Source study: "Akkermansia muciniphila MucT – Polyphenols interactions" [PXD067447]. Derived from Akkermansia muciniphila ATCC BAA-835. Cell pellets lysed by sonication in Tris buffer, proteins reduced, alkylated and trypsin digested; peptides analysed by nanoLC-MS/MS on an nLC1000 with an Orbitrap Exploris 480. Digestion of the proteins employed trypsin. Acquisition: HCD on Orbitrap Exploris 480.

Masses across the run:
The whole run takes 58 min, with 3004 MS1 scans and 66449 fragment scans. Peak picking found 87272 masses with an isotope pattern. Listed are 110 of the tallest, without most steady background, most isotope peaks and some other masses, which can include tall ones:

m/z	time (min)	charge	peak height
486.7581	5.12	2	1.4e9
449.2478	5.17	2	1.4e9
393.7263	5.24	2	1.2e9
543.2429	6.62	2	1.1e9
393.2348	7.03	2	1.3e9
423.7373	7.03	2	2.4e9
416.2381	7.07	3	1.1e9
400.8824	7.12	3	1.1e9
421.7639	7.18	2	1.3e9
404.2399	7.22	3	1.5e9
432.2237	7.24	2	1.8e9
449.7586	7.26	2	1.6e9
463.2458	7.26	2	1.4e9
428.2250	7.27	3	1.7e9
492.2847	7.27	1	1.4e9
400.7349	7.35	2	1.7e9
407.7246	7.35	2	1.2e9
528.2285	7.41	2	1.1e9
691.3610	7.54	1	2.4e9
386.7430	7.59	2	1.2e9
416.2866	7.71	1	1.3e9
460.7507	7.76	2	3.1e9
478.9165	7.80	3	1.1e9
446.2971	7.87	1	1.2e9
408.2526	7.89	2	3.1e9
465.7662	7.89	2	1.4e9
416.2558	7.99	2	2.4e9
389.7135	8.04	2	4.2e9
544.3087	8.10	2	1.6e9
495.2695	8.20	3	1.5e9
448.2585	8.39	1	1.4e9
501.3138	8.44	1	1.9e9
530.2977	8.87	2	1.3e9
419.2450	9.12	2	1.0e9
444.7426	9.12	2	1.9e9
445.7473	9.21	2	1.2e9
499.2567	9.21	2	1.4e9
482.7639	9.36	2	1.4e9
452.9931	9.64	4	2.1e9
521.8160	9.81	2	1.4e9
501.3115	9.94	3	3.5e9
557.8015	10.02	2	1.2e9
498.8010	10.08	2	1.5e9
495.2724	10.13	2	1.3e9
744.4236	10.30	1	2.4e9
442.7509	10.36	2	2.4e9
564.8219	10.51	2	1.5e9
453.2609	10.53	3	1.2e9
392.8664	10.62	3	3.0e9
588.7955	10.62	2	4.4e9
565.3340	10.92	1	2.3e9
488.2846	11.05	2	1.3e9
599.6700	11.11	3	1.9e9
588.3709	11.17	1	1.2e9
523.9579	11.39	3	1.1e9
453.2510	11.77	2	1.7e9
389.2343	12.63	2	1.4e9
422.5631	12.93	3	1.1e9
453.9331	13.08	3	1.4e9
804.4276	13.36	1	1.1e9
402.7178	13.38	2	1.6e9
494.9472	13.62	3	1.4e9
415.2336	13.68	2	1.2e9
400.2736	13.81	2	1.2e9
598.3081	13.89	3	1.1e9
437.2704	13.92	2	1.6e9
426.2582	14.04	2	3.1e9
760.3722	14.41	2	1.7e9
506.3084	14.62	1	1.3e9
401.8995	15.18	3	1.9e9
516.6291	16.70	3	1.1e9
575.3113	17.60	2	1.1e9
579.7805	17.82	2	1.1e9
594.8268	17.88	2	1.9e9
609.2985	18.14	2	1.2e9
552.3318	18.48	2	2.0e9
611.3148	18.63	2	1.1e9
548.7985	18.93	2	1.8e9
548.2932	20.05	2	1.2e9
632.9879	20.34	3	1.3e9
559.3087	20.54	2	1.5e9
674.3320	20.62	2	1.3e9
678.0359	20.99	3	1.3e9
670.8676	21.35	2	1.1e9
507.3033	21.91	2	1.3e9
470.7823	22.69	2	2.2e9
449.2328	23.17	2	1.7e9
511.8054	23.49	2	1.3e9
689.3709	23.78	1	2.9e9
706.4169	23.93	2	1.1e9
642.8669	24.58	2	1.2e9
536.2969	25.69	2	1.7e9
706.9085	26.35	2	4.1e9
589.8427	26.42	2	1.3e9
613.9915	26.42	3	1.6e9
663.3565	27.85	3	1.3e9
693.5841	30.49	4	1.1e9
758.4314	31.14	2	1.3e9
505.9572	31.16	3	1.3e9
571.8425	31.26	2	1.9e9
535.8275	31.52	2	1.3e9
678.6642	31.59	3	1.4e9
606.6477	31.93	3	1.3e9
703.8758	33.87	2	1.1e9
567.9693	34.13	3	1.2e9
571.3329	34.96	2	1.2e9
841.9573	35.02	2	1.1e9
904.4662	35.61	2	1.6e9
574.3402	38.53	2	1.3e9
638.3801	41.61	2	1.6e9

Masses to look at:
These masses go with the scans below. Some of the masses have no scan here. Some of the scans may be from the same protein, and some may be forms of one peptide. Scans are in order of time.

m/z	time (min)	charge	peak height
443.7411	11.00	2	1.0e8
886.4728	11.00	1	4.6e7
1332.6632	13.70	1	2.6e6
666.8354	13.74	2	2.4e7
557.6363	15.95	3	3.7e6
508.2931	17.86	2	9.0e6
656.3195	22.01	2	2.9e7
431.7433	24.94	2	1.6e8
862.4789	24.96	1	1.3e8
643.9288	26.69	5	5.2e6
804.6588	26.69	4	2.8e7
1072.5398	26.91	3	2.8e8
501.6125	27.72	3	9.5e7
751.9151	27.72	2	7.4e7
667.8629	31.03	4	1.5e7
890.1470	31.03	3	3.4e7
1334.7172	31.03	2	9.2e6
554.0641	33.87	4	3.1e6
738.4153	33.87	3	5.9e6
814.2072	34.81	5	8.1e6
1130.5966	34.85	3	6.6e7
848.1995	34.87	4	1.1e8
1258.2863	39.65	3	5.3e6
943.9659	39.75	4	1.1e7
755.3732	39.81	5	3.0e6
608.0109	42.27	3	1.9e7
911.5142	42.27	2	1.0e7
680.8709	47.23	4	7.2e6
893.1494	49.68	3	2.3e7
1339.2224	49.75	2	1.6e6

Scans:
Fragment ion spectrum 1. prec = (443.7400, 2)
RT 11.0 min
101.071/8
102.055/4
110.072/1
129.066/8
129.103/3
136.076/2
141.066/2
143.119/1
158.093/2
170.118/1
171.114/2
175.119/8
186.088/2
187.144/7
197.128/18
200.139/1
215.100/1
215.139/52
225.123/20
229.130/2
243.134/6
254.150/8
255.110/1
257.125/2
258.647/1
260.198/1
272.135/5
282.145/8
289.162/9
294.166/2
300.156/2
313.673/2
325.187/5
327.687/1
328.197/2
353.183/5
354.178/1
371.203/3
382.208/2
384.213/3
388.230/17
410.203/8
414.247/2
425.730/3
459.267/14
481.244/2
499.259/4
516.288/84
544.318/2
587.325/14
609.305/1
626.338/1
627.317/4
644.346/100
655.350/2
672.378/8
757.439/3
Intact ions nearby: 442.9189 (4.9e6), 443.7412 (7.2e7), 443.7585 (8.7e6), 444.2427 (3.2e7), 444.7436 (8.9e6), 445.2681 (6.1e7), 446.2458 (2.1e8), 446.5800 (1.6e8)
Assignment: ELGAGAVNR - 0.99
Peaks accounted for: int GA-CO at 101.071, a1 at 102.055, int GA at 129.066, int LG-CO at 143.119, y1-NH3 at 158.093, int LG at 171.114, y1 at 175.119, int GAG at 186.088, a2 at 215.139, b2-H2O at 225.123, b2 at 243.134, int GAGA at 257.125, y5++ at 258.647, y2-NH3 at 272.135, b3-H2O at 282.145, y2 at 289.162, y6++ at 294.166, b3 at 300.156, b4-H2O at 353.183, y3-NH3 at 371.203, y3 at 388.230, b5-H2O at 410.203, y4 at 459.267, b6-H2O at 481.244, y5 at 516.288, y6 at 587.325, y7-NH3 at 627.317, y7 at 644.346

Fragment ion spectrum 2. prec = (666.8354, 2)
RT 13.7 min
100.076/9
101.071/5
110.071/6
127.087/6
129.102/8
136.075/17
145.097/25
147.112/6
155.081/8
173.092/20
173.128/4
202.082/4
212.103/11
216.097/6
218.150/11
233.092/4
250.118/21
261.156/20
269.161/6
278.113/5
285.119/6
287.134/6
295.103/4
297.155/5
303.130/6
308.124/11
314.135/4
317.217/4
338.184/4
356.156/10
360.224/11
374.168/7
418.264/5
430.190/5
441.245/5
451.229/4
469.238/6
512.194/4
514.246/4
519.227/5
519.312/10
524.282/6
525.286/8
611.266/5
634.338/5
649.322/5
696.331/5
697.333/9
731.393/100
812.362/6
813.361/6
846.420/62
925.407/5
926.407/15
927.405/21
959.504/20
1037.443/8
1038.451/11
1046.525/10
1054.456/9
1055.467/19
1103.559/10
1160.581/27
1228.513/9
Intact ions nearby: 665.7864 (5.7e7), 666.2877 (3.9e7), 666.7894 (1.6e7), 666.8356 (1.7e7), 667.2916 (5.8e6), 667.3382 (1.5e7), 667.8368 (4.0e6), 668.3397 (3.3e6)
Assignment: ATGGSIDPDTTVAK - 0.99
Peaks accounted for: y1-H2O at 129.102, a2 at 145.097, y1 at 147.112, b2-H2O at 155.081, b2 at 173.092, int GGS at 202.082, b3-H2O at 212.103, int TGG at 216.097, y2 at 218.150, b4 at 287.134, int TGGS at 303.130, int PDT at 314.135, y3 at 317.217, b5-H2O at 356.156, b5 at 374.168, y4 at 418.264, b6-H2O at 469.238, y5 at 519.312, y6 at 634.338, y7 at 731.393, y8 at 846.420, y9 at 959.504, y10 at 1046.525, y11 at 1103.559, y12 at 1160.581

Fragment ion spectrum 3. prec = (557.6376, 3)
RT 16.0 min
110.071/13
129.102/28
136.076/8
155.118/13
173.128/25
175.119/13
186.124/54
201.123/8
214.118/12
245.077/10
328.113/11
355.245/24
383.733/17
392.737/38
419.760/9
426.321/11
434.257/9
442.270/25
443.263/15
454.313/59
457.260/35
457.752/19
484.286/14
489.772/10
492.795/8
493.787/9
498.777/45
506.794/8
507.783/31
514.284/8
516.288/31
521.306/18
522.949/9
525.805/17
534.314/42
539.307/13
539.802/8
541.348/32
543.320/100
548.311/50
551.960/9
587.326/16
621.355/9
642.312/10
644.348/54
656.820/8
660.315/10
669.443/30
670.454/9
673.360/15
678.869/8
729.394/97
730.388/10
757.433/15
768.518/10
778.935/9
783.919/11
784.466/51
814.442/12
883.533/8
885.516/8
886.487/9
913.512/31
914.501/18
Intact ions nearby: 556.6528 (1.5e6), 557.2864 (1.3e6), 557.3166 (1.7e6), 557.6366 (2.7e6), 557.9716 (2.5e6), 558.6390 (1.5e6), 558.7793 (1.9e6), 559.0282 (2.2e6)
Against scan 1, this peptide measures about 784.43 Da heavier. Recurring here: scan 1's y1, y5, y6 and y7.
Assignment: NVTDRAKELGAGAVNR - 0.99
Peaks accounted for: y1 at 175.119, a2 at 186.124, b2 at 214.118, y10-H2O++ at 498.777, y10++ at 507.783, b9++ at 514.284, y5 at 516.288, parent-NH3+++ at 551.960, y6 at 587.326, y12++ at 621.355, y7 at 644.348, y13++ at 678.869, y14++ at 729.394, y8 at 757.433, y15++ at 778.935, y9 at 886.487

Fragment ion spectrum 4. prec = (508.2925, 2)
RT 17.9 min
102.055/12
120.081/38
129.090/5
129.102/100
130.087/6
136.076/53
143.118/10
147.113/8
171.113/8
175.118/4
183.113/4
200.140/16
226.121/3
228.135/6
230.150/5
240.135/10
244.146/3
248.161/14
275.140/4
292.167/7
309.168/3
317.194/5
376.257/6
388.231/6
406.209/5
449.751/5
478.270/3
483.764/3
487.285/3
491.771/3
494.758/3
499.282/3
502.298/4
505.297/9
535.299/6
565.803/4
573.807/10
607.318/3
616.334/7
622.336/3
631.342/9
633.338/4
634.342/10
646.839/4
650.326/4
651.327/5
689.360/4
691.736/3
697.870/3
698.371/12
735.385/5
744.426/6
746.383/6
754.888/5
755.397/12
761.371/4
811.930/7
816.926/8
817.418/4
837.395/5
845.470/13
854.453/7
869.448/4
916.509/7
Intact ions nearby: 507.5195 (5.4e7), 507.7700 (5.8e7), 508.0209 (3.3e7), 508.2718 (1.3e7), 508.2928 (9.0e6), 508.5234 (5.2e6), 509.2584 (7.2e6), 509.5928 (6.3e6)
Assignment: VATLEQLNK - 0.90
Peaks accounted for: Imm-E at 102.055, y1-H2O at 129.102, y1-NH3 at 130.087, a2 at 143.118, y1 at 147.113, b2 at 171.113, y8-H2O++ at 449.751, y4 at 502.298, y5 at 631.342, y6 at 744.426, y7 at 845.470, y8 at 916.509
Probable second peptide in the scan: YKNLNGLRGEFTEEKTK (4+, m/z 507.52): y2 at 248.161, b2 at 292.167, y3 at 376.257, b3 at 406.209, y4 at 505.297, b5 at 633.338, y5 at 634.342, y6 at 735.385

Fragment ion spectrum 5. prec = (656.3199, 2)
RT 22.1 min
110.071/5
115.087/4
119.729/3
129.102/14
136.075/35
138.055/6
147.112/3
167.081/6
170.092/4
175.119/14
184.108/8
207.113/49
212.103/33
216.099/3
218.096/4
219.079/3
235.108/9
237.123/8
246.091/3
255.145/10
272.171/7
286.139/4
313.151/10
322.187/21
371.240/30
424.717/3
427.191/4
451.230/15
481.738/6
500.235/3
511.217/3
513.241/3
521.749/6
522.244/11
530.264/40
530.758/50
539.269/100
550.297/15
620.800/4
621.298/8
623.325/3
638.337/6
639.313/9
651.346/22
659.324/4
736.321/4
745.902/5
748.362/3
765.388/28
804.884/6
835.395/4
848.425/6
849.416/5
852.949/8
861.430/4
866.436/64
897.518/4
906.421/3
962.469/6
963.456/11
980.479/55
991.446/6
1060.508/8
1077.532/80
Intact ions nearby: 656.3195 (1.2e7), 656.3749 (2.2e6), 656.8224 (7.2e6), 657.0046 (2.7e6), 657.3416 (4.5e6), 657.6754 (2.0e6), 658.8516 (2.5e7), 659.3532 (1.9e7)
Assignment: AYPNTNTVEFR - 0.99
Peaks accounted for: Imm-Y at 136.075, y1 at 175.119, int PN-CO at 184.108, a2 at 207.113, int PN at 212.103, int NT at 216.099, b2 at 235.108, int PNT at 313.151, y2 at 322.187, y7-H2O++ at 424.717, int PNTN at 427.191, y3 at 451.230, y8-H2O++ at 481.738, y9-H2O++ at 530.264, y9-NH3++ at 530.758, y9++ at 539.269, y4 at 550.297, y10++ at 620.800, y5 at 651.346, y6-NH3 at 748.362, y6 at 765.388, y7-H2O at 848.425, y7-NH3 at 849.416, y7 at 866.436, y8-H2O at 962.469, y8-NH3 at 963.456, y8 at 980.479, y9-NH3 at 1060.508, y9 at 1077.532
Probable second peptide in the scan: NMLGAYGPEKAVDGNTSSR (3+, m/z 656.32): b2 at 246.091, y6 at 621.298, y7 at 736.321, y8 at 835.395, y9 at 906.421

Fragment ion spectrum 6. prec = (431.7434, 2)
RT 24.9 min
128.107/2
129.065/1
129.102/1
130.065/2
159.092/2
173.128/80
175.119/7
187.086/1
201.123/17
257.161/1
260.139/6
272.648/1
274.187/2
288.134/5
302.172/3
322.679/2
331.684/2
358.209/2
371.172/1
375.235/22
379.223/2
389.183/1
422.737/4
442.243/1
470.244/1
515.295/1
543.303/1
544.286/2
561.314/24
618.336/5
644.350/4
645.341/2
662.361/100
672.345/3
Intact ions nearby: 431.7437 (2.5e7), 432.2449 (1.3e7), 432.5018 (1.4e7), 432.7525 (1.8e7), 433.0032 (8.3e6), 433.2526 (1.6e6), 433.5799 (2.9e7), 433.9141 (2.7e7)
Assignment: SITWTVR - 0.99
Peaks accounted for: Imm-W at 159.092, a2 at 173.128, y1 at 175.119, b2 at 201.123, y2-NH3 at 257.161, int TW-CO at 260.139, y4-NH3++ at 272.648, y2 at 274.187, int TW at 288.134, b3 at 302.172, y5-H2O++ at 322.679, y5++ at 331.684, y3-NH3 at 358.209, int TWT-H2O at 371.172, y3 at 375.235, y6-H2O++ at 379.223, int TWT at 389.183, parent-H2O++ at 422.737, b4-H2O at 470.244, y4-H2O at 543.303, y4-NH3 at 544.286, y4 at 561.314, y5-H2O at 644.350, y5-NH3 at 645.341, y5 at 662.361

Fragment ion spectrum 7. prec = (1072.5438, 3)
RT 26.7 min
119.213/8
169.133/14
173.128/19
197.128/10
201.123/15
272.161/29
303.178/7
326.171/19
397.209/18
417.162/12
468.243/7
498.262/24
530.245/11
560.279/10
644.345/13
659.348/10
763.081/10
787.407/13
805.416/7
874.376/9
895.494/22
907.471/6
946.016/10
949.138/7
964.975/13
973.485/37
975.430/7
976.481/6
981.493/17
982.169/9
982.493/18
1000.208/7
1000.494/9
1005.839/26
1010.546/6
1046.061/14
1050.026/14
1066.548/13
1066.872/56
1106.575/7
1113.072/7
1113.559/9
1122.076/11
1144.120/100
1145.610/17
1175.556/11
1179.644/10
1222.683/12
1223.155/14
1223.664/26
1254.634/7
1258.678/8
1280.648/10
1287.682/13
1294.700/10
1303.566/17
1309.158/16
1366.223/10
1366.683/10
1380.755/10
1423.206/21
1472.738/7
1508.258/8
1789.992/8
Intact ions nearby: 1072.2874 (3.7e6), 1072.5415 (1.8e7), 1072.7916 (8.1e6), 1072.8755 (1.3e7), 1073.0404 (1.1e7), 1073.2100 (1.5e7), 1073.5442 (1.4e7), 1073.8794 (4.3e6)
Assignment: TVAVNNGPNHLHGGIQGFDSKVWQVQEAGR - 0.99
Peaks accounted for: a2 at 173.128, b2 at 201.123, b3 at 272.161, y3 at 303.178, b5-NH3 at 468.243, y5 at 560.279, y11++ at 644.345, y6 at 659.348, y7 at 787.407, b16++ at 805.416, b19++ at 964.975, y8 at 973.485, y18++ at 981.493, y28+++ at 1005.839, y19++ at 1050.026, parent-H2O+++ at 1066.548, parent-NH3+++ at 1066.872, y20++ at 1106.575, b22-H2O++ at 1113.072, b22-NH3++ at 1113.559, b22++ at 1122.076, b12 at 1254.634, y23++ at 1280.648, y11 at 1287.682, y24++ at 1309.158, y26++ at 1423.206, y27++ at 1472.738, y28++ at 1508.258

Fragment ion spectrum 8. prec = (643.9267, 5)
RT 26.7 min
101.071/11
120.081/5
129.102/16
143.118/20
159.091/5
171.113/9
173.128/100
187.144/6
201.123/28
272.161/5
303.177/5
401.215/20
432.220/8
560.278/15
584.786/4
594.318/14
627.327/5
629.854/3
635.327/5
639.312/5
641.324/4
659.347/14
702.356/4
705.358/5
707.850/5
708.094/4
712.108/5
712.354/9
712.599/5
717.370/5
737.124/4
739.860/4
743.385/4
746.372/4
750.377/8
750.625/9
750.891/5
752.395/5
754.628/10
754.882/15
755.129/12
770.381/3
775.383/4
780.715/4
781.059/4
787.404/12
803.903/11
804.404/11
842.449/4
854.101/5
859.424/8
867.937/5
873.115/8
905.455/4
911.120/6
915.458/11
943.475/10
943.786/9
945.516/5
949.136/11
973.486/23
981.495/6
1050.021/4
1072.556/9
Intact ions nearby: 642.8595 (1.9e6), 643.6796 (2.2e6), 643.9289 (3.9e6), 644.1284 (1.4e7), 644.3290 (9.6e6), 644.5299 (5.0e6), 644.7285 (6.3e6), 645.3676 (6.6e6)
The same neutral mass as scan 7, in a different charge state and at about the same time. Shared peaks include that scan's b3, y3, y5, y6, y7, y8, y18++ and y19++.
Assignment: TVAVNNGPNHLHGGIQGFDSKVWQVQEAGR - 0.99
Peaks accounted for: Imm-Q at 101.071, Imm-F at 120.081, int VA-CO at 143.118, Imm-W at 159.091, int VA at 171.113, a2 at 173.128, b2 at 201.123, b3 at 272.161, y3 at 303.177, y4 at 432.220, y5 at 560.278, b7-NH3 at 639.312, y6 at 659.347, y7-NH3 at 770.381, y7 at 787.404, y14++ at 803.903, y14++ M+1 at 804.404, y23+++ at 854.101, y15-NH3++ at 859.424, y15++ at 867.937, y25+++ at 911.120, y26+++ at 949.136, y8 at 973.486, y18++ at 981.495, y19++ at 1050.021, y9 at 1072.556

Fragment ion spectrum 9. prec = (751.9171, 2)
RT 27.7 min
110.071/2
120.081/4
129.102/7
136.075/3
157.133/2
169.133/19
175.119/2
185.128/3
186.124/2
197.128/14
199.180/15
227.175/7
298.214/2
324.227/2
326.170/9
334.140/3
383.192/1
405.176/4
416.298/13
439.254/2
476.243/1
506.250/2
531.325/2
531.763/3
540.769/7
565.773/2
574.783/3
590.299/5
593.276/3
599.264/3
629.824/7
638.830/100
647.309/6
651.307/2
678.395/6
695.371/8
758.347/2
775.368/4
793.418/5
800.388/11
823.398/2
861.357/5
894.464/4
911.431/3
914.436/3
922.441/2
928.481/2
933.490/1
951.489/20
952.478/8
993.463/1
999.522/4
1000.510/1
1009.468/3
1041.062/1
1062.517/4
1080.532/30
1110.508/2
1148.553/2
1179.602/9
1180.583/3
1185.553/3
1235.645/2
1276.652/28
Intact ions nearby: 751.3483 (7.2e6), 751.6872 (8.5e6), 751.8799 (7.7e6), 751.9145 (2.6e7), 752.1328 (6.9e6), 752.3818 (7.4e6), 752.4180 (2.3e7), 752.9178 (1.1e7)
Assignment: ILPVEGTDFDLRK - 0.99
Peaks accounted for: Imm-F at 120.081, y1-H2O at 129.102, int PV-CO at 169.133, int PV at 197.128, a2 at 199.180, b2 at 227.175, b3 at 324.227, int PVE at 326.170, int PVEG at 383.192, y3 at 416.298, int LPVE at 439.254, y8++ at 476.243, y4 at 531.325, y9-H2O++ at 531.763, y9++ at 540.769, y10++ at 590.299, int PVEGTD at 599.264, y11-H2O++ at 629.824, y11++ at 638.830, y5 at 678.395, y12++ at 695.371, y6 at 793.418, y7 at 894.464, y8 at 951.489, y9-H2O at 1062.517, y9 at 1080.532, y10 at 1179.602, y11 at 1276.652
Probable second peptide in the scan: GKLFHDSEPMTSFQGFHMR (3+, m/z 751.35): y1 at 175.119, b2 at 186.124, y5 at 647.309, y6 at 775.368, b8 at 914.436, y8 at 1009.468, y9 at 1110.508

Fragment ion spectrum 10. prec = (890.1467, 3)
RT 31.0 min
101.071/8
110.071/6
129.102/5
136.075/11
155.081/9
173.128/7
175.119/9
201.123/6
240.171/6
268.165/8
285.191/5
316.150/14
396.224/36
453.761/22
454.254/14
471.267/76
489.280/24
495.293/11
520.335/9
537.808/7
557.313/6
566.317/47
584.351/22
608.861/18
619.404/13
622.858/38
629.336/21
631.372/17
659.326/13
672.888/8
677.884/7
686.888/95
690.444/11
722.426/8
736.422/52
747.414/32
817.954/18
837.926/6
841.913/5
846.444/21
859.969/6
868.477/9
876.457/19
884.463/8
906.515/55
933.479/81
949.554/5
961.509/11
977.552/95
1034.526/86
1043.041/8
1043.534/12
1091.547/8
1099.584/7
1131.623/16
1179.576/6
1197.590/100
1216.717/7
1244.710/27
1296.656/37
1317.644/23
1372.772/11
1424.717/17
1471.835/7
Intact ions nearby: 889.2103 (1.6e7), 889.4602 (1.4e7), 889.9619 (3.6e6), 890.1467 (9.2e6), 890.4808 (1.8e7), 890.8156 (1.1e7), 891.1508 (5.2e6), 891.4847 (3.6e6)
Assignment: HRLIVATDAPGLQVYTGEYLPQAR - 0.99
Peaks accounted for: Imm-Q at 101.071, Imm-H at 110.071, Imm-Y at 136.075, int PG at 155.081, y1 at 175.119, int PGL at 268.165, int PGLQ at 396.224, b8++ at 453.761, y4 at 471.267, b9++ at 489.280, int PGLQV at 495.293, b4 at 520.335, b10++ at 537.808, b11-H2O++ at 557.313, b11++ at 566.317, y5 at 584.351, b5 at 619.404, b12++ at 622.858, b13-H2O++ at 677.884, b13++ at 686.888, b6 at 690.444, b14++ at 736.422, y6 at 747.414, b15++ at 817.954, y15-NH3++ at 837.926, y15++ at 846.444, b16-NH3++ at 859.969, b16++ at 868.477, y7 at 876.457, parent-NH3+++ at 884.463, b8 at 906.515, y8 at 933.479, a9 at 949.554, b18++ at 961.509, b9 at 977.552, y9 at 1034.526, b19++ at 1043.041, b19++ M+1 at 1043.534, b20++ at 1099.584, b11 at 1131.623, y10-H2O at 1179.576, y10 at 1197.590, a12 at 1216.717, b12 at 1244.710, y11 at 1296.656, b13 at 1372.772, y12 at 1424.717, b14 at 1471.835
Probable second peptide in the scan: TVDFPEGYEIPSGVNR (2+, m/z 890.43): b2 at 201.123, b3 at 316.150, y6 at 629.336, y10 at 1091.547, y12 at 1317.644

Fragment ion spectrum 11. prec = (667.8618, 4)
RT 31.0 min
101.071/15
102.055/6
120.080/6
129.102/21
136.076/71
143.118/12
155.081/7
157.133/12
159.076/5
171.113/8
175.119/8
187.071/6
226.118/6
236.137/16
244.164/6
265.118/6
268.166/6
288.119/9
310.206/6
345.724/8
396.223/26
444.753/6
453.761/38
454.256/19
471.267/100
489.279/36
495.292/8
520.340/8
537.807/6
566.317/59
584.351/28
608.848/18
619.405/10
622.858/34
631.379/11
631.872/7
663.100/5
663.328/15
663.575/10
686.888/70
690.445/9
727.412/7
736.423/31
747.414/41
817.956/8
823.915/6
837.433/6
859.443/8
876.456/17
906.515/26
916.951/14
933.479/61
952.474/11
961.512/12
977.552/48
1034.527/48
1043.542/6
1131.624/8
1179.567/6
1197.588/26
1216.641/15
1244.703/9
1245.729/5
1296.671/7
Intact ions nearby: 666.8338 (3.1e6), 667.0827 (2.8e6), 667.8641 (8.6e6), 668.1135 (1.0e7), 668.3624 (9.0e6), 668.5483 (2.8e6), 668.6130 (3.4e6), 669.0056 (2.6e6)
Same neutral mass as scan 10, in a different charge state and at about the same time. Recurring here: that scan's y1, y4, y5, y6, y7, y8, y9 and y10.
Assignment: HRLIVATDAPGLQVYTGEYLPQAR - 0.99
Peaks accounted for: Imm-Q at 101.071, Imm-E at 102.055, Imm-Y at 136.076, int VA-CO at 143.118, int PG at 155.081, int TG at 159.076, int VA at 171.113, y1 at 175.119, int DA at 187.071, int PQ at 226.118, y4++ at 236.137, int YT at 265.118, int PGL at 268.166, int ATD at 288.119, b5++ at 310.206, b6++ at 345.724, int PGLQ at 396.223, b8-H2O++ at 444.753, b8++ at 453.761, y4 at 471.267, b9++ at 489.279, int PGLQV at 495.292, b4 at 520.340, b10++ at 537.807, b11++ at 566.317, y5 at 584.351, b5 at 619.405, b12++ at 622.858, b13++ at 686.888, b6 at 690.445, b14-H2O++ at 727.412, b14++ at 736.423, y6 at 747.414, b15++ at 817.956, y15-H2O++ at 837.433, y7 at 876.456, b8 at 906.515, y8 at 933.479, b18++ at 961.512, b9 at 977.552, y9 at 1034.527, b11 at 1131.624, y10 at 1197.588, b12 at 1244.703

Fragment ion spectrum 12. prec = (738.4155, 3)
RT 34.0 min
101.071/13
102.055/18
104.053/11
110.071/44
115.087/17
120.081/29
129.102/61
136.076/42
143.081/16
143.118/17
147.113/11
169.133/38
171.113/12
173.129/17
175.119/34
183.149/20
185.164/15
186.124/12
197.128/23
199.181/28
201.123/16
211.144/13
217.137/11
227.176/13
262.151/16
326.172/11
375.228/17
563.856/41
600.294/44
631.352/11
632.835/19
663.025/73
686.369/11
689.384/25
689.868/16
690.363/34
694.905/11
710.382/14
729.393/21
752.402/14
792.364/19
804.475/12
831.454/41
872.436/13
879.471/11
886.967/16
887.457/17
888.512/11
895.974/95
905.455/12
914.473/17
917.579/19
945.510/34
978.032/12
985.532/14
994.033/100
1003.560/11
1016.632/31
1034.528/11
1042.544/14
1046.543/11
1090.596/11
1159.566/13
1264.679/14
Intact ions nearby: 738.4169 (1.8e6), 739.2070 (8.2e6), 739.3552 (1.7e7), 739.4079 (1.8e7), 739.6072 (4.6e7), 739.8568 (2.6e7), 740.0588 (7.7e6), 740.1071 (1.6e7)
Compared with scan 9, this peptide measures about 710.41 Da heavier. The peaks in common include scan 9's b2. Shifted by that mass, divided by the ion's charge: that scan's y8++ to 831.454 (y15++ here), y9++ to 895.974 (y16++ here), y10++ to 945.510 (y17++ here), y11++ to 994.033 (y18++ here).
Assignment: ILPVEGTDFDLRKAALLGER - 0.90
Peaks accounted for: Imm-E at 102.055, Imm-F at 120.081, y1 at 175.119, a2 at 199.181, b2 at 227.176, int PVE at 326.172, y10++ at 563.856, y18+++ at 663.025, y12++ at 694.905, y15++ at 831.454, y16-H2O++ at 886.967, y16-NH3++ at 887.457, y16++ at 895.974, y17++ at 945.510, y18++ at 994.033

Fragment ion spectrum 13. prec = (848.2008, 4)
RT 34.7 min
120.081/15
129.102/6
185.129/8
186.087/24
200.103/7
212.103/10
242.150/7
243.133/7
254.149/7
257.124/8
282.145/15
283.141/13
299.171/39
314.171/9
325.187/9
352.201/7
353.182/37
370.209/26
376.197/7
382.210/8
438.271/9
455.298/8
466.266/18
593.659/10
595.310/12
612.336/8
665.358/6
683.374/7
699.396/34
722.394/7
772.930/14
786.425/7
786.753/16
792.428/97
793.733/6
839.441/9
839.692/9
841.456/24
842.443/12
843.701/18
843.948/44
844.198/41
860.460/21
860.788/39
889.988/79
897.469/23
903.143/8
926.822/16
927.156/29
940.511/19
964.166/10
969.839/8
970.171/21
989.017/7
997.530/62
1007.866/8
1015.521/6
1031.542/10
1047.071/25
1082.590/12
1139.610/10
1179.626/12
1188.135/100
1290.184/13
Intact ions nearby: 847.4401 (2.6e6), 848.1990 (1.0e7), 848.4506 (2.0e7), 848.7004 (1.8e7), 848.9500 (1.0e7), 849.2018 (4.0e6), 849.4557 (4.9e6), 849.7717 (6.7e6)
Assignment: QGIALEAQGFPNAVNTPHFPSVILRPGQSSTR - 0.99
Peaks accounted for: Imm-F at 120.081, int IA at 185.129, b2 at 186.087, int AQ at 200.103, int PN at 212.103, int GIA at 242.150, int LE at 243.133, int AQG at 257.124, b3-NH3 at 282.145, int PNA at 283.141, b3 at 299.171, int ALE at 314.171, b4-H2O at 352.201, b4-NH3 at 353.182, b4 at 370.209, int PNAV at 382.210, b5-NH3 at 466.266, y16+++ at 593.659, b6-NH3 at 595.310, b6 at 612.336, y18+++ at 665.358, b7 at 683.374, y13++ at 699.396, y14++ at 772.930, y22+++ at 792.428, y15++ at 841.456, parent-H2O++++ at 843.701, parent-NH3++++ at 843.948, parent-NH3++++ M+1 at 844.198, y24+++ at 860.460, y24+++ M+1 at 860.788, y16++ at 889.988, y25+++ at 903.143, y26+++ at 926.822, y26+++ M+1 at 927.156, y17++ at 940.511, y27+++ at 969.839, y27+++ M+1 at 970.171, y18-NH3++ at 989.017, y18++ at 997.530, b10 at 1015.521, y19++ at 1047.071, y20++ at 1082.590, y21++ at 1139.610, y22-NH3++ at 1179.626, y22++ at 1188.135, y24++ at 1290.184

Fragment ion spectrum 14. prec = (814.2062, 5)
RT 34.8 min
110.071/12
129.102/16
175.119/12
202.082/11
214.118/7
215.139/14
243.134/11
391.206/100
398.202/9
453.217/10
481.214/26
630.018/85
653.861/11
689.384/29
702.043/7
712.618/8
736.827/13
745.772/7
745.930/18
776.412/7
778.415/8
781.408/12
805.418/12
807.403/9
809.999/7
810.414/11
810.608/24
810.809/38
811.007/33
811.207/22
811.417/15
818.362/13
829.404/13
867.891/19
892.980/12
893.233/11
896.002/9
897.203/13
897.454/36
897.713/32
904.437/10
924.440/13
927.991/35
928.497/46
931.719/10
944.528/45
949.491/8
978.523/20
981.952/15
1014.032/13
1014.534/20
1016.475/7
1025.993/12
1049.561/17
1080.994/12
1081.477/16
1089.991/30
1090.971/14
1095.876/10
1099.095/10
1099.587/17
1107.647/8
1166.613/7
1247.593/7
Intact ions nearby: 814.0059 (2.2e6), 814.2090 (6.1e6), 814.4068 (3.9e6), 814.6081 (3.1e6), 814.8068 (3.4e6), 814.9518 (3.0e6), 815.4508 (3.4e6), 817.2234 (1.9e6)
Assignment: NSAAHPDTAAGLDHNYVLDSEPGDKIAAILLDPESRHR via the M+1 peak - 0.90
Peaks accounted for: Imm-H at 110.071, y1 at 175.119, b2 at 202.082, y6++ at 391.206, int PGDK at 398.202, b5 at 481.214, y17+++ at 630.018, y11++ at 653.861, y12++ at 689.384, y19+++ at 702.043, b15++ at 736.827, y13++ at 745.930, y6 at 781.408, parent-H2O^5 at 810.414, parent-NH3^5 at 810.608, parent-NH3^5 M+1 at 810.809, parent-NH3^5 M+2 at 811.007, parent-NH3^5 M+3 at 811.207, b16++ at 818.362, b17++ at 867.891, y16++ at 896.002, b18++ at 924.440, y17++ at 944.528, b19++ at 981.952, b20-H2O++ at 1016.475, b21-H2O++ at 1080.994, b21-NH3++ at 1081.477, b21++ at 1089.991, b32+++ at 1095.876, y21++ at 1166.613

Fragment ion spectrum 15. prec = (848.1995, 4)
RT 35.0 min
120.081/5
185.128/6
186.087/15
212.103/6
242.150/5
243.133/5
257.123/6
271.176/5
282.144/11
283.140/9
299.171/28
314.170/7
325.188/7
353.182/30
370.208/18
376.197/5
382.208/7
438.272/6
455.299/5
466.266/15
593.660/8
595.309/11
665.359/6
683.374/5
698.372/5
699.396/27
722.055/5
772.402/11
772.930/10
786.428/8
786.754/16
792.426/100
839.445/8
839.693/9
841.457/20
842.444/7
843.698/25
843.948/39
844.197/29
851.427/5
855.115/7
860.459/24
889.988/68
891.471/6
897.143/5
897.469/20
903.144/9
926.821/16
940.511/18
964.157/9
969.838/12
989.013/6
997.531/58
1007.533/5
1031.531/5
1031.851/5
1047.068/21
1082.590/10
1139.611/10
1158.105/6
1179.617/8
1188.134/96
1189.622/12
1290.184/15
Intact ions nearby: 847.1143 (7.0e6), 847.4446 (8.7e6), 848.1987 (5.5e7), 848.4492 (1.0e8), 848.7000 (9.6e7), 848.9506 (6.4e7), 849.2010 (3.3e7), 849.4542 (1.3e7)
The same precursor as scan 13 and at about the same time. The peaks in common include scan 13's y21++, y22++, y22+++, y24++, y24+++, y25+++, y26+++ and y27+++.
Assignment: QGIALEAQGFPNAVNTPHFPSVILRPGQSSTR - 0.99
Peaks accounted for: Imm-F at 120.081, int IA at 185.128, b2 at 186.087, int PN at 212.103, int GIA at 242.150, int LE at 243.133, int AQG at 257.123, a3 at 271.176, b3-NH3 at 282.144, int PNA at 283.140, b3 at 299.171, int ALE at 314.170, b4-NH3 at 353.182, b4 at 370.208, int PNAV at 382.208, b5-NH3 at 466.266, y16+++ at 593.660, b6-NH3 at 595.309, y18+++ at 665.359, b7 at 683.374, y19+++ at 698.372, y13++ at 699.396, y20+++ at 722.055, y14++ at 772.930, y22+++ at 792.426, y15++ at 841.457, parent-H2O++++ at 843.698, parent-NH3++++ at 843.948, parent-NH3++++ M+1 at 844.197, b9-NH3 at 851.427, y24+++ at 860.459, y16++ at 889.988, y25+++ at 903.144, y26+++ at 926.821, y17++ at 940.511, y27+++ at 969.838, y18-NH3++ at 989.013, y18++ at 997.531, y28+++ at 1007.533, y19++ at 1047.068, y20++ at 1082.590, y21++ at 1139.611, y22-NH3++ at 1179.617, y22++ at 1188.134, y24++ at 1290.184

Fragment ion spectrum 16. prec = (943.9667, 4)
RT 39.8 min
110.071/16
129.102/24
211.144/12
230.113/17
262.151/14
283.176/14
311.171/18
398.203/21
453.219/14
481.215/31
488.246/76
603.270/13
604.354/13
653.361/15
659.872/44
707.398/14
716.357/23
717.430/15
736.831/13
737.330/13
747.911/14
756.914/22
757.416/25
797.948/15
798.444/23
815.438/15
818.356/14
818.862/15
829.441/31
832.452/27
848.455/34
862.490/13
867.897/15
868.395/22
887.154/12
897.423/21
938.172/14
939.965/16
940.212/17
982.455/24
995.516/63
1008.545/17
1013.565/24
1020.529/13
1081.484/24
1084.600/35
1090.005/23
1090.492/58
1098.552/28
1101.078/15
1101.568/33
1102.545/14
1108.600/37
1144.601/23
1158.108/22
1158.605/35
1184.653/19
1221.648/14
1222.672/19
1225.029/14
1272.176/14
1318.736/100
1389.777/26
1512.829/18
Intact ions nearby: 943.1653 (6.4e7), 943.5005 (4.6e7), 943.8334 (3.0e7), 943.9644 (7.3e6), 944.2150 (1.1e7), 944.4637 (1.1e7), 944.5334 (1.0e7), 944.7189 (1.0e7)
Assignment: NSAAHPDTAAGLDHNYVLDSEPGDKIAAILLDPESR - 0.90
Peaks accounted for: Imm-H at 110.071, int SAA at 230.113, y2 at 262.151, int PGDK at 398.203, a5 at 453.219, b5 at 481.215, y4 at 488.246, y5 at 603.270, y6 at 716.357, b15++ at 736.831, b15++ M+1 at 737.330, y15++ at 797.948, y15++ M+1 at 798.444, b16++ at 818.356, b16++ M+1 at 818.862, y7 at 829.441, b17++ at 867.897, b17++ M+1 at 868.395, y9 at 1013.565, b21-NH3++ at 1081.484, y10 at 1084.600

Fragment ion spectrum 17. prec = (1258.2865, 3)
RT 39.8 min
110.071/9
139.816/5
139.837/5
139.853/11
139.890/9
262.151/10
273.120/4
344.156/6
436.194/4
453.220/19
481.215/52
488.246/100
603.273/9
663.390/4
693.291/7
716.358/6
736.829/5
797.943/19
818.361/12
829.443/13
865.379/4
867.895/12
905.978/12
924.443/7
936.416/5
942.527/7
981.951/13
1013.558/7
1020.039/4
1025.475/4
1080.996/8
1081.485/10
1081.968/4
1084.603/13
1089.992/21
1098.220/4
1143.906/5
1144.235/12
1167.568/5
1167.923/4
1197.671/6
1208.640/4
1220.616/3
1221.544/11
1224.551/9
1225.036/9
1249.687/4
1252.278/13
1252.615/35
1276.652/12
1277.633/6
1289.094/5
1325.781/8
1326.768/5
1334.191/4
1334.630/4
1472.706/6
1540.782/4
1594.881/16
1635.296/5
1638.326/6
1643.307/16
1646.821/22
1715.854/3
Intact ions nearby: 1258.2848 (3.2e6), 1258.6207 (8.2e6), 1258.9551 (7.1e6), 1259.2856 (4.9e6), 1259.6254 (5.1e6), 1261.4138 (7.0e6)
Same neutral mass as scan 16, in a different charge state and at about the same time. Recurring here: that scan's y2, y4, y5, y6, y7, y9, y10 and y15++.
Assignment: NSAAHPDTAAGLDHNYVLDSEPGDKIAAILLDPESR - 0.99
Peaks accounted for: Imm-H at 110.071, y2 at 262.151, b3 at 273.120, b4 at 344.156, a5 at 453.220, b5 at 481.215, y4 at 488.246, y5 at 603.273, y12++ at 663.390, b7 at 693.291, y6 at 716.358, b15++ at 736.829, y15++ at 797.943, b16++ at 818.361, y7 at 829.443, b9 at 865.379, b17++ at 867.895, y17++ at 905.978, b18++ at 924.443, b10 at 936.416, y8 at 942.527, b19++ at 981.951, y9 at 1013.558, y19++ at 1020.039, b20++ at 1025.475, b21-NH3++ at 1081.485, y10 at 1084.603, b21++ at 1089.992, b13 at 1221.544, parent-H2O+++ at 1252.278, parent-NH3+++ at 1252.615, y23++ at 1276.652, y12 at 1325.781, b29++ at 1472.706, y29++ at 1540.782, y15 at 1594.881, b32++ at 1643.307, y31++ at 1646.821

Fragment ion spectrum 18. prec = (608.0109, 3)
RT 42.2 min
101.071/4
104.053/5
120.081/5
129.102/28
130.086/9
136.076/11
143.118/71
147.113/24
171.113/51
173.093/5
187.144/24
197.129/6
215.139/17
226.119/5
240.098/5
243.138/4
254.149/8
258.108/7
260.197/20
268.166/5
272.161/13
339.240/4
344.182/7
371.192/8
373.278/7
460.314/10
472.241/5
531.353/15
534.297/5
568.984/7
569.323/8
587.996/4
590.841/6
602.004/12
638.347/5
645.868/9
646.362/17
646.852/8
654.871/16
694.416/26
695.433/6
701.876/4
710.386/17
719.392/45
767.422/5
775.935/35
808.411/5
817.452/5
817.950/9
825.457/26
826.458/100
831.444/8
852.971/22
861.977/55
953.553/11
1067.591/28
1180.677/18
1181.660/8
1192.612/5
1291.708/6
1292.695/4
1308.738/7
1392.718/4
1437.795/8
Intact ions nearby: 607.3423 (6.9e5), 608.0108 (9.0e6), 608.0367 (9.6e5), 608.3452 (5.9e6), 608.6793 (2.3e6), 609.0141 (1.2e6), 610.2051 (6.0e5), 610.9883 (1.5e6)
Compared with scan 4, the neutral mass is about 806.44 Da heavier. The peaks in common include scan 4's b2 and y1. Moved by the same mass: that scan's y4 to 1308.738 (y11 here).
Assignment: VATLEQLNKMYASLLK - 0.99
Peaks accounted for: Imm-Q at 101.071, Imm-M at 104.053, y1-H2O at 129.102, y1-NH3 at 130.086, Imm-Y at 136.076, a2 at 143.118, y1 at 147.113, b2 at 171.113, int AT at 173.093, y3++ at 187.144, int TL-H2O at 197.129, int TL at 215.139, int EQ-H2O at 240.098, b3-H2O at 254.149, int EQ at 258.108, y2 at 260.197, b3 at 272.161, int TLE at 344.182, int LEQ at 371.192, y3 at 373.278, y4 at 460.314, int TLEQ at 472.241, y5 at 531.353, y9++ at 534.297, y10++ at 590.841, parent-H2O+++ at 602.004, y11-H2O++ at 645.868, y11-NH3++ at 646.362, y11++ at 654.871, y6 at 694.416, y12-H2O++ at 710.386, y12++ at 719.392, y13-NH3++ at 767.422, y13++ at 775.935, y14-H2O++ at 817.452, y14-NH3++ at 817.950, y7 at 825.457, y14++ at 826.458, y15-H2O++ at 852.971, y15++ at 861.977, y8 at 953.553, y9 at 1067.591, y10 at 1180.677, y11-NH3 at 1291.708, y11 at 1308.738

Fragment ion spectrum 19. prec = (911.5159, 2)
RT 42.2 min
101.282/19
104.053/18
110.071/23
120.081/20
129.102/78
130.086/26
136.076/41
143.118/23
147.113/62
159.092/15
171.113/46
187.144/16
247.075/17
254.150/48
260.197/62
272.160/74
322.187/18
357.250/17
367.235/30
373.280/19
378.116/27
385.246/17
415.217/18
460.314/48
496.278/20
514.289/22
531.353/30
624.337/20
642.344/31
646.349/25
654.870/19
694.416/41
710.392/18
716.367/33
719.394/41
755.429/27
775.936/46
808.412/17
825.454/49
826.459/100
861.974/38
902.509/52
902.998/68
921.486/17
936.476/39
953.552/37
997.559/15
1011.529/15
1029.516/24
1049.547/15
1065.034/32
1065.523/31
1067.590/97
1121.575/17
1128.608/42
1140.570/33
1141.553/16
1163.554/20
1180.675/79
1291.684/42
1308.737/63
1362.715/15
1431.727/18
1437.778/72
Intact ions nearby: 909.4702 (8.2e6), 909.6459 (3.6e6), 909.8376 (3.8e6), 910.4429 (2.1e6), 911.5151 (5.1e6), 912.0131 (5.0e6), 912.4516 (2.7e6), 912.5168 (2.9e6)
The same neutral mass as scan 18, at another charge and at about the same time. Recurring here: scan 18's y9, y10, y11, y11++, y12++, y13++, y14++ and y15++.
Assignment: VATLEQLNKMYASLLK - 0.99
Peaks accounted for: Imm-M at 104.053, y1-H2O at 129.102, y1-NH3 at 130.086, Imm-Y at 136.076, a2 at 143.118, y1 at 147.113, b2 at 171.113, b3-H2O at 254.150, y2 at 260.197, b3 at 272.160, a4 at 357.250, b4-H2O at 367.235, y3 at 373.280, b4 at 385.246, int ATLE at 415.217, y4 at 460.314, b5-H2O at 496.278, b5 at 514.289, y5 at 531.353, b6-H2O at 624.337, b6 at 642.344, b11++ at 646.349, y11++ at 654.870, y6 at 694.416, y12-H2O++ at 710.392, b13-H2O++ at 716.367, y12++ at 719.394, b7 at 755.429, y13++ at 775.936, y7 at 825.454, y14++ at 826.459, y15++ at 861.974, parent-H2O++ at 902.509, parent-NH3++ at 902.998, y8 at 953.552, b9 at 997.559, y9 at 1067.590, b10 at 1128.608, y10 at 1180.675, b11 at 1291.684, y11 at 1308.737, b12 at 1362.715, b13-H2O at 1431.727, y12 at 1437.778

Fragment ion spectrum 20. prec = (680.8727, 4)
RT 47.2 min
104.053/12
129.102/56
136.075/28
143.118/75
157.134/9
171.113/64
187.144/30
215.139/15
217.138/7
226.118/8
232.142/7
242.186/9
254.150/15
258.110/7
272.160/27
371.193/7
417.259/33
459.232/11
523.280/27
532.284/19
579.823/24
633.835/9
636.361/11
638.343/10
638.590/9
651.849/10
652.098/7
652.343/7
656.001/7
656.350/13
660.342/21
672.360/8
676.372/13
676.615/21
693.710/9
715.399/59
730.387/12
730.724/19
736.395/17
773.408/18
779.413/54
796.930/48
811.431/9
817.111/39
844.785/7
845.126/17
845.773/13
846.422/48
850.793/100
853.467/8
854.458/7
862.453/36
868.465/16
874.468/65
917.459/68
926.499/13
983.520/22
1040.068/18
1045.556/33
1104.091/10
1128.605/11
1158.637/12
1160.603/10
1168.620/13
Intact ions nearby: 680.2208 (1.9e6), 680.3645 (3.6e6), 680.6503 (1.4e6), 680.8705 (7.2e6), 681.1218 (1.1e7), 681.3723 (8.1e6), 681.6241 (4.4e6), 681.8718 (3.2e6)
Relative to scan 19, this peptide measures about 898.44 Da heavier. Recurring here: that scan's b2, b3 and b10. Shifted by that mass, divided by the ion's charge: that scan's y1 to 1045.556 (y9 here), y2 to 1158.637 (y10 here), y11++ to 1104.091 (y19++ here), y12++ to 1168.620 (y20++ here).
Assignment: VATLEQLNKMYASLLKAWQDGKGR - 0.99
Peaks accounted for: Imm-M at 104.053, Imm-Y at 136.075, a2 at 143.118, b2 at 171.113, int TL-CO at 187.144, int TL at 215.139, y2 at 232.142, int LK at 242.186, b3-H2O at 254.150, int EQ at 258.110, b3 at 272.160, int LEQ at 371.193, y4 at 417.259, y8++ at 459.232, y9++ at 523.280, y5 at 532.284, y10++ at 579.823, y11++ at 636.361, y22++++ at 638.343, y22++++ M+1 at 638.590, y6 at 660.342, parent-H2O++++ at 676.372, parent-NH3++++ at 676.615, y18+++ at 693.710, y13++ at 715.399, y19+++ at 736.395, b14-NH3++ at 773.408, y20+++ at 779.413, y14++ at 796.930, y21+++ at 817.111, y7 at 846.422, y22+++ at 850.793, y15++ at 862.453, y23+++ at 874.468, y8 at 917.459, y16++ at 926.499, y17++ at 983.520, y18++ at 1040.068, y9 at 1045.556, y19++ at 1104.091, b10 at 1128.605, y10 at 1158.637, y20++ at 1168.620

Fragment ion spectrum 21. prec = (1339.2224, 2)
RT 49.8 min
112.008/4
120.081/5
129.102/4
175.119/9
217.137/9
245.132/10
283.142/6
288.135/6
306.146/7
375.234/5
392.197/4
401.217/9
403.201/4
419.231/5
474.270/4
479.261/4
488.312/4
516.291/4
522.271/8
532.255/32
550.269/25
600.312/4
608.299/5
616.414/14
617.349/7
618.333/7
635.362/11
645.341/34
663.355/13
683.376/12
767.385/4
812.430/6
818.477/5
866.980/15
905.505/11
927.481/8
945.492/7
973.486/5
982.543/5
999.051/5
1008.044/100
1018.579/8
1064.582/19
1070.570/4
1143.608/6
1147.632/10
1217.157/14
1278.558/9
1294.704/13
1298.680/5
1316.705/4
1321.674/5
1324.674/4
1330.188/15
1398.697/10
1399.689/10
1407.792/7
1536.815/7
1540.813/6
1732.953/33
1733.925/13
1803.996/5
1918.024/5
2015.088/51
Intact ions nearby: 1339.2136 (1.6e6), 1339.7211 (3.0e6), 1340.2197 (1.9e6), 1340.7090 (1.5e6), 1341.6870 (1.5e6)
Assignment: MIFGTLPGGAPVELFELSSDKLTVR - 0.99
Peaks accounted for: Imm-F at 120.081, y1 at 175.119, a2 at 217.137, b2 at 245.132, int PGGA at 283.142, int FGT-H2O at 288.135, int FGT at 306.146, y3 at 375.234, b3 at 392.197, int IFGT at 419.231, int PGGAPV at 479.261, y4 at 488.312, a5 at 522.271, b5-H2O at 532.255, b5 at 550.269, y5 at 616.414, a6 at 635.362, b6-H2O at 645.341, b6 at 663.355, y7 at 818.477, y15++ at 866.980, y8 at 905.505, b10-H2O at 927.481, b10 at 945.492, y19-H2O++ at 999.051, y19++ at 1008.044, y9 at 1018.579, y20++ at 1064.582, y22++ at 1143.608, y10 at 1147.632, y23++ at 1217.157, y11 at 1294.704, parent-H2O++ at 1330.188, y12 at 1407.792, y13 at 1536.815, y15 at 1732.953, y16 at 1803.996, y18 at 1918.024, y19 at 2015.088

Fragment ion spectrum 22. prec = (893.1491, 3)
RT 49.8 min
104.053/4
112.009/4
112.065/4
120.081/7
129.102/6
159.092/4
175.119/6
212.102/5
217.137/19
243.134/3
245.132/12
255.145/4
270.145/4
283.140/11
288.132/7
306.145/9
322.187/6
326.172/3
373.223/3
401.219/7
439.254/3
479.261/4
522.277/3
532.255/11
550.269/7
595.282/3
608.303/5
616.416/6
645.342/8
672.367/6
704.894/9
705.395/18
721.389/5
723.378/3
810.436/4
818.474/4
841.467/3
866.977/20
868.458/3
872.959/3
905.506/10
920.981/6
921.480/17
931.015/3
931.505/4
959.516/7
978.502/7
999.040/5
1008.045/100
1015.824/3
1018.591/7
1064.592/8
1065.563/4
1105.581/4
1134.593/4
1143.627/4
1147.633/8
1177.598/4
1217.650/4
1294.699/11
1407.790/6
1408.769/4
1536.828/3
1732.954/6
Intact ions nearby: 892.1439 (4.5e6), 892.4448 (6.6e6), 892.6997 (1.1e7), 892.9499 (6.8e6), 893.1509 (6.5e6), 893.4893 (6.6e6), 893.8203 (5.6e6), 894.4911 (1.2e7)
Same neutral mass as scan 21, at another charge and at about the same time. Recurring here: that scan's y11, y12, y13, y15, y15++, y19++, y20++ and y22++.
Assignment: MIFGTLPGGAPVELFELSSDKLTVR - 0.99
Peaks accounted for: Imm-M at 104.053, Imm-F at 120.081, y1 at 175.119, int PGG at 212.102, a2 at 217.137, int EL at 243.134, b2 at 245.132, int PGGA at 283.140, int FGT at 306.145, int PVE at 326.172, int PVEL at 439.254, int PGGAPV at 479.261, a5 at 522.277, b5-H2O at 532.255, b5 at 550.269, y5 at 616.416, b6-H2O at 645.342, y7 at 818.474, y15++ at 866.977, y8 at 905.506, y17++ at 931.015, y18++ at 959.516, y19-H2O++ at 999.040, y19++ at 1008.045, y9 at 1018.591, y20++ at 1064.592, y22++ at 1143.627, y10 at 1147.633, y11 at 1294.699, y12 at 1407.790, y13 at 1536.828, y15 at 1732.954

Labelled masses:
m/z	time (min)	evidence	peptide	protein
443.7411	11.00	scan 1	ELGAGAVNR	Uncharacterized protein (B2UP62)
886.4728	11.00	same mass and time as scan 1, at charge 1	ELGAGAVNR	Uncharacterized protein (B2UP62)
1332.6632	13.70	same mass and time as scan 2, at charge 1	ATGGSIDPDTTVAK	Uncharacterized protein (B2UP62)
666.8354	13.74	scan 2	ATGGSIDPDTTVAK	Uncharacterized protein (B2UP62)
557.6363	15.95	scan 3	NVTDRAKELGAGAVNR	Uncharacterized protein (B2UP62)
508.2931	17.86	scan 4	VATLEQLNK	Uncharacterized protein (B2UP62)
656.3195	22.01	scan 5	AYPNTNTVEFR	Uncharacterized protein (B2UP62)
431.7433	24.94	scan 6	SITWTVR	Aldose 1-epimerase (B2URP8)
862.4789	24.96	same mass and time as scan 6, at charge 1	SITWTVR	Aldose 1-epimerase (B2URP8)
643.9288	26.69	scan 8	TVAVNNGPNHLHGGIQGFDSKVWQVQEAGR	Aldose 1-epimerase (B2URP8)
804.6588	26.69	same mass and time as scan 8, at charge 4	TVAVNNGPNHLHGGIQGFDSKVWQVQEAGR	Aldose 1-epimerase (B2URP8)
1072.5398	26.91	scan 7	TVAVNNGPNHLHGGIQGFDSKVWQVQEAGR	Aldose 1-epimerase (B2URP8)
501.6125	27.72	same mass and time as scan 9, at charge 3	ILPVEGTDFDLRK	Aldose 1-epimerase (B2URP8)
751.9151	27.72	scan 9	ILPVEGTDFDLRK	Aldose 1-epimerase (B2URP8)
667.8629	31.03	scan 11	HRLIVATDAPGLQVYTGEYLPQAR	Aldose 1-epimerase (B2URP8)
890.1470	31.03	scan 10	HRLIVATDAPGLQVYTGEYLPQAR	Aldose 1-epimerase (B2URP8)
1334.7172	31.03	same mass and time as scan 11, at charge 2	HRLIVATDAPGLQVYTGEYLPQAR	Aldose 1-epimerase (B2URP8)
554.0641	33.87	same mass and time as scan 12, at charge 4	ILPVEGTDFDLRKAALLGER	Aldose 1-epimerase (B2URP8)
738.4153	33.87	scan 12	ILPVEGTDFDLRKAALLGER	Aldose 1-epimerase (B2URP8)
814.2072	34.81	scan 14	NSAAHPDTAAGLDHNYVLDSEPGDKIAAILLDPESRHR via the M+1 peak	Aldose 1-epimerase (B2URP8)
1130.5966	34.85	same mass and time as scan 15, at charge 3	QGIALEAQGFPNAVNTPHFPSVILRPGQSSTR	Aldose 1-epimerase (B2URP8)
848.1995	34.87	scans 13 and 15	QGIALEAQGFPNAVNTPHFPSVILRPGQSSTR	Aldose 1-epimerase (B2URP8)
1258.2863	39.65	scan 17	NSAAHPDTAAGLDHNYVLDSEPGDKIAAILLDPESR	Aldose 1-epimerase (B2URP8)
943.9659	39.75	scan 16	NSAAHPDTAAGLDHNYVLDSEPGDKIAAILLDPESR	Aldose 1-epimerase (B2URP8)
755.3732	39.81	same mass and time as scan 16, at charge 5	NSAAHPDTAAGLDHNYVLDSEPGDKIAAILLDPESR	Aldose 1-epimerase (B2URP8)
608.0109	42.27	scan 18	VATLEQLNKMYASLLK	Uncharacterized protein (B2UP62)
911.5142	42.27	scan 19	VATLEQLNKMYASLLK	Uncharacterized protein (B2UP62)
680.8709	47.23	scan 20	VATLEQLNKMYASLLKAWQDGKGR	Uncharacterized protein (B2UP62)
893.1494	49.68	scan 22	MIFGTLPGGAPVELFELSSDKLTVR	Aldose 1-epimerase (B2URP8)
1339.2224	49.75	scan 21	MIFGTLPGGAPVELFELSSDKLTVR	Aldose 1-epimerase (B2URP8)

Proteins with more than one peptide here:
- Scans 1, 2, 3, 4, 5, 18, 19 and 20: 7 peptides of Uncharacterized protein (Amuc_2023, B2UP62). These scans cover residues 105-169 of its 173 residues.
- Scans 6, 7, 8, 9, 10, 11, 12, 13, 14, 15, 16, 17, 21 and 22: 9 peptides of Aldose 1-epimerase (Amuc_1309, B2URP8). These scans cover residues 1-25, 84-113 and 201-319 of its 319 residues.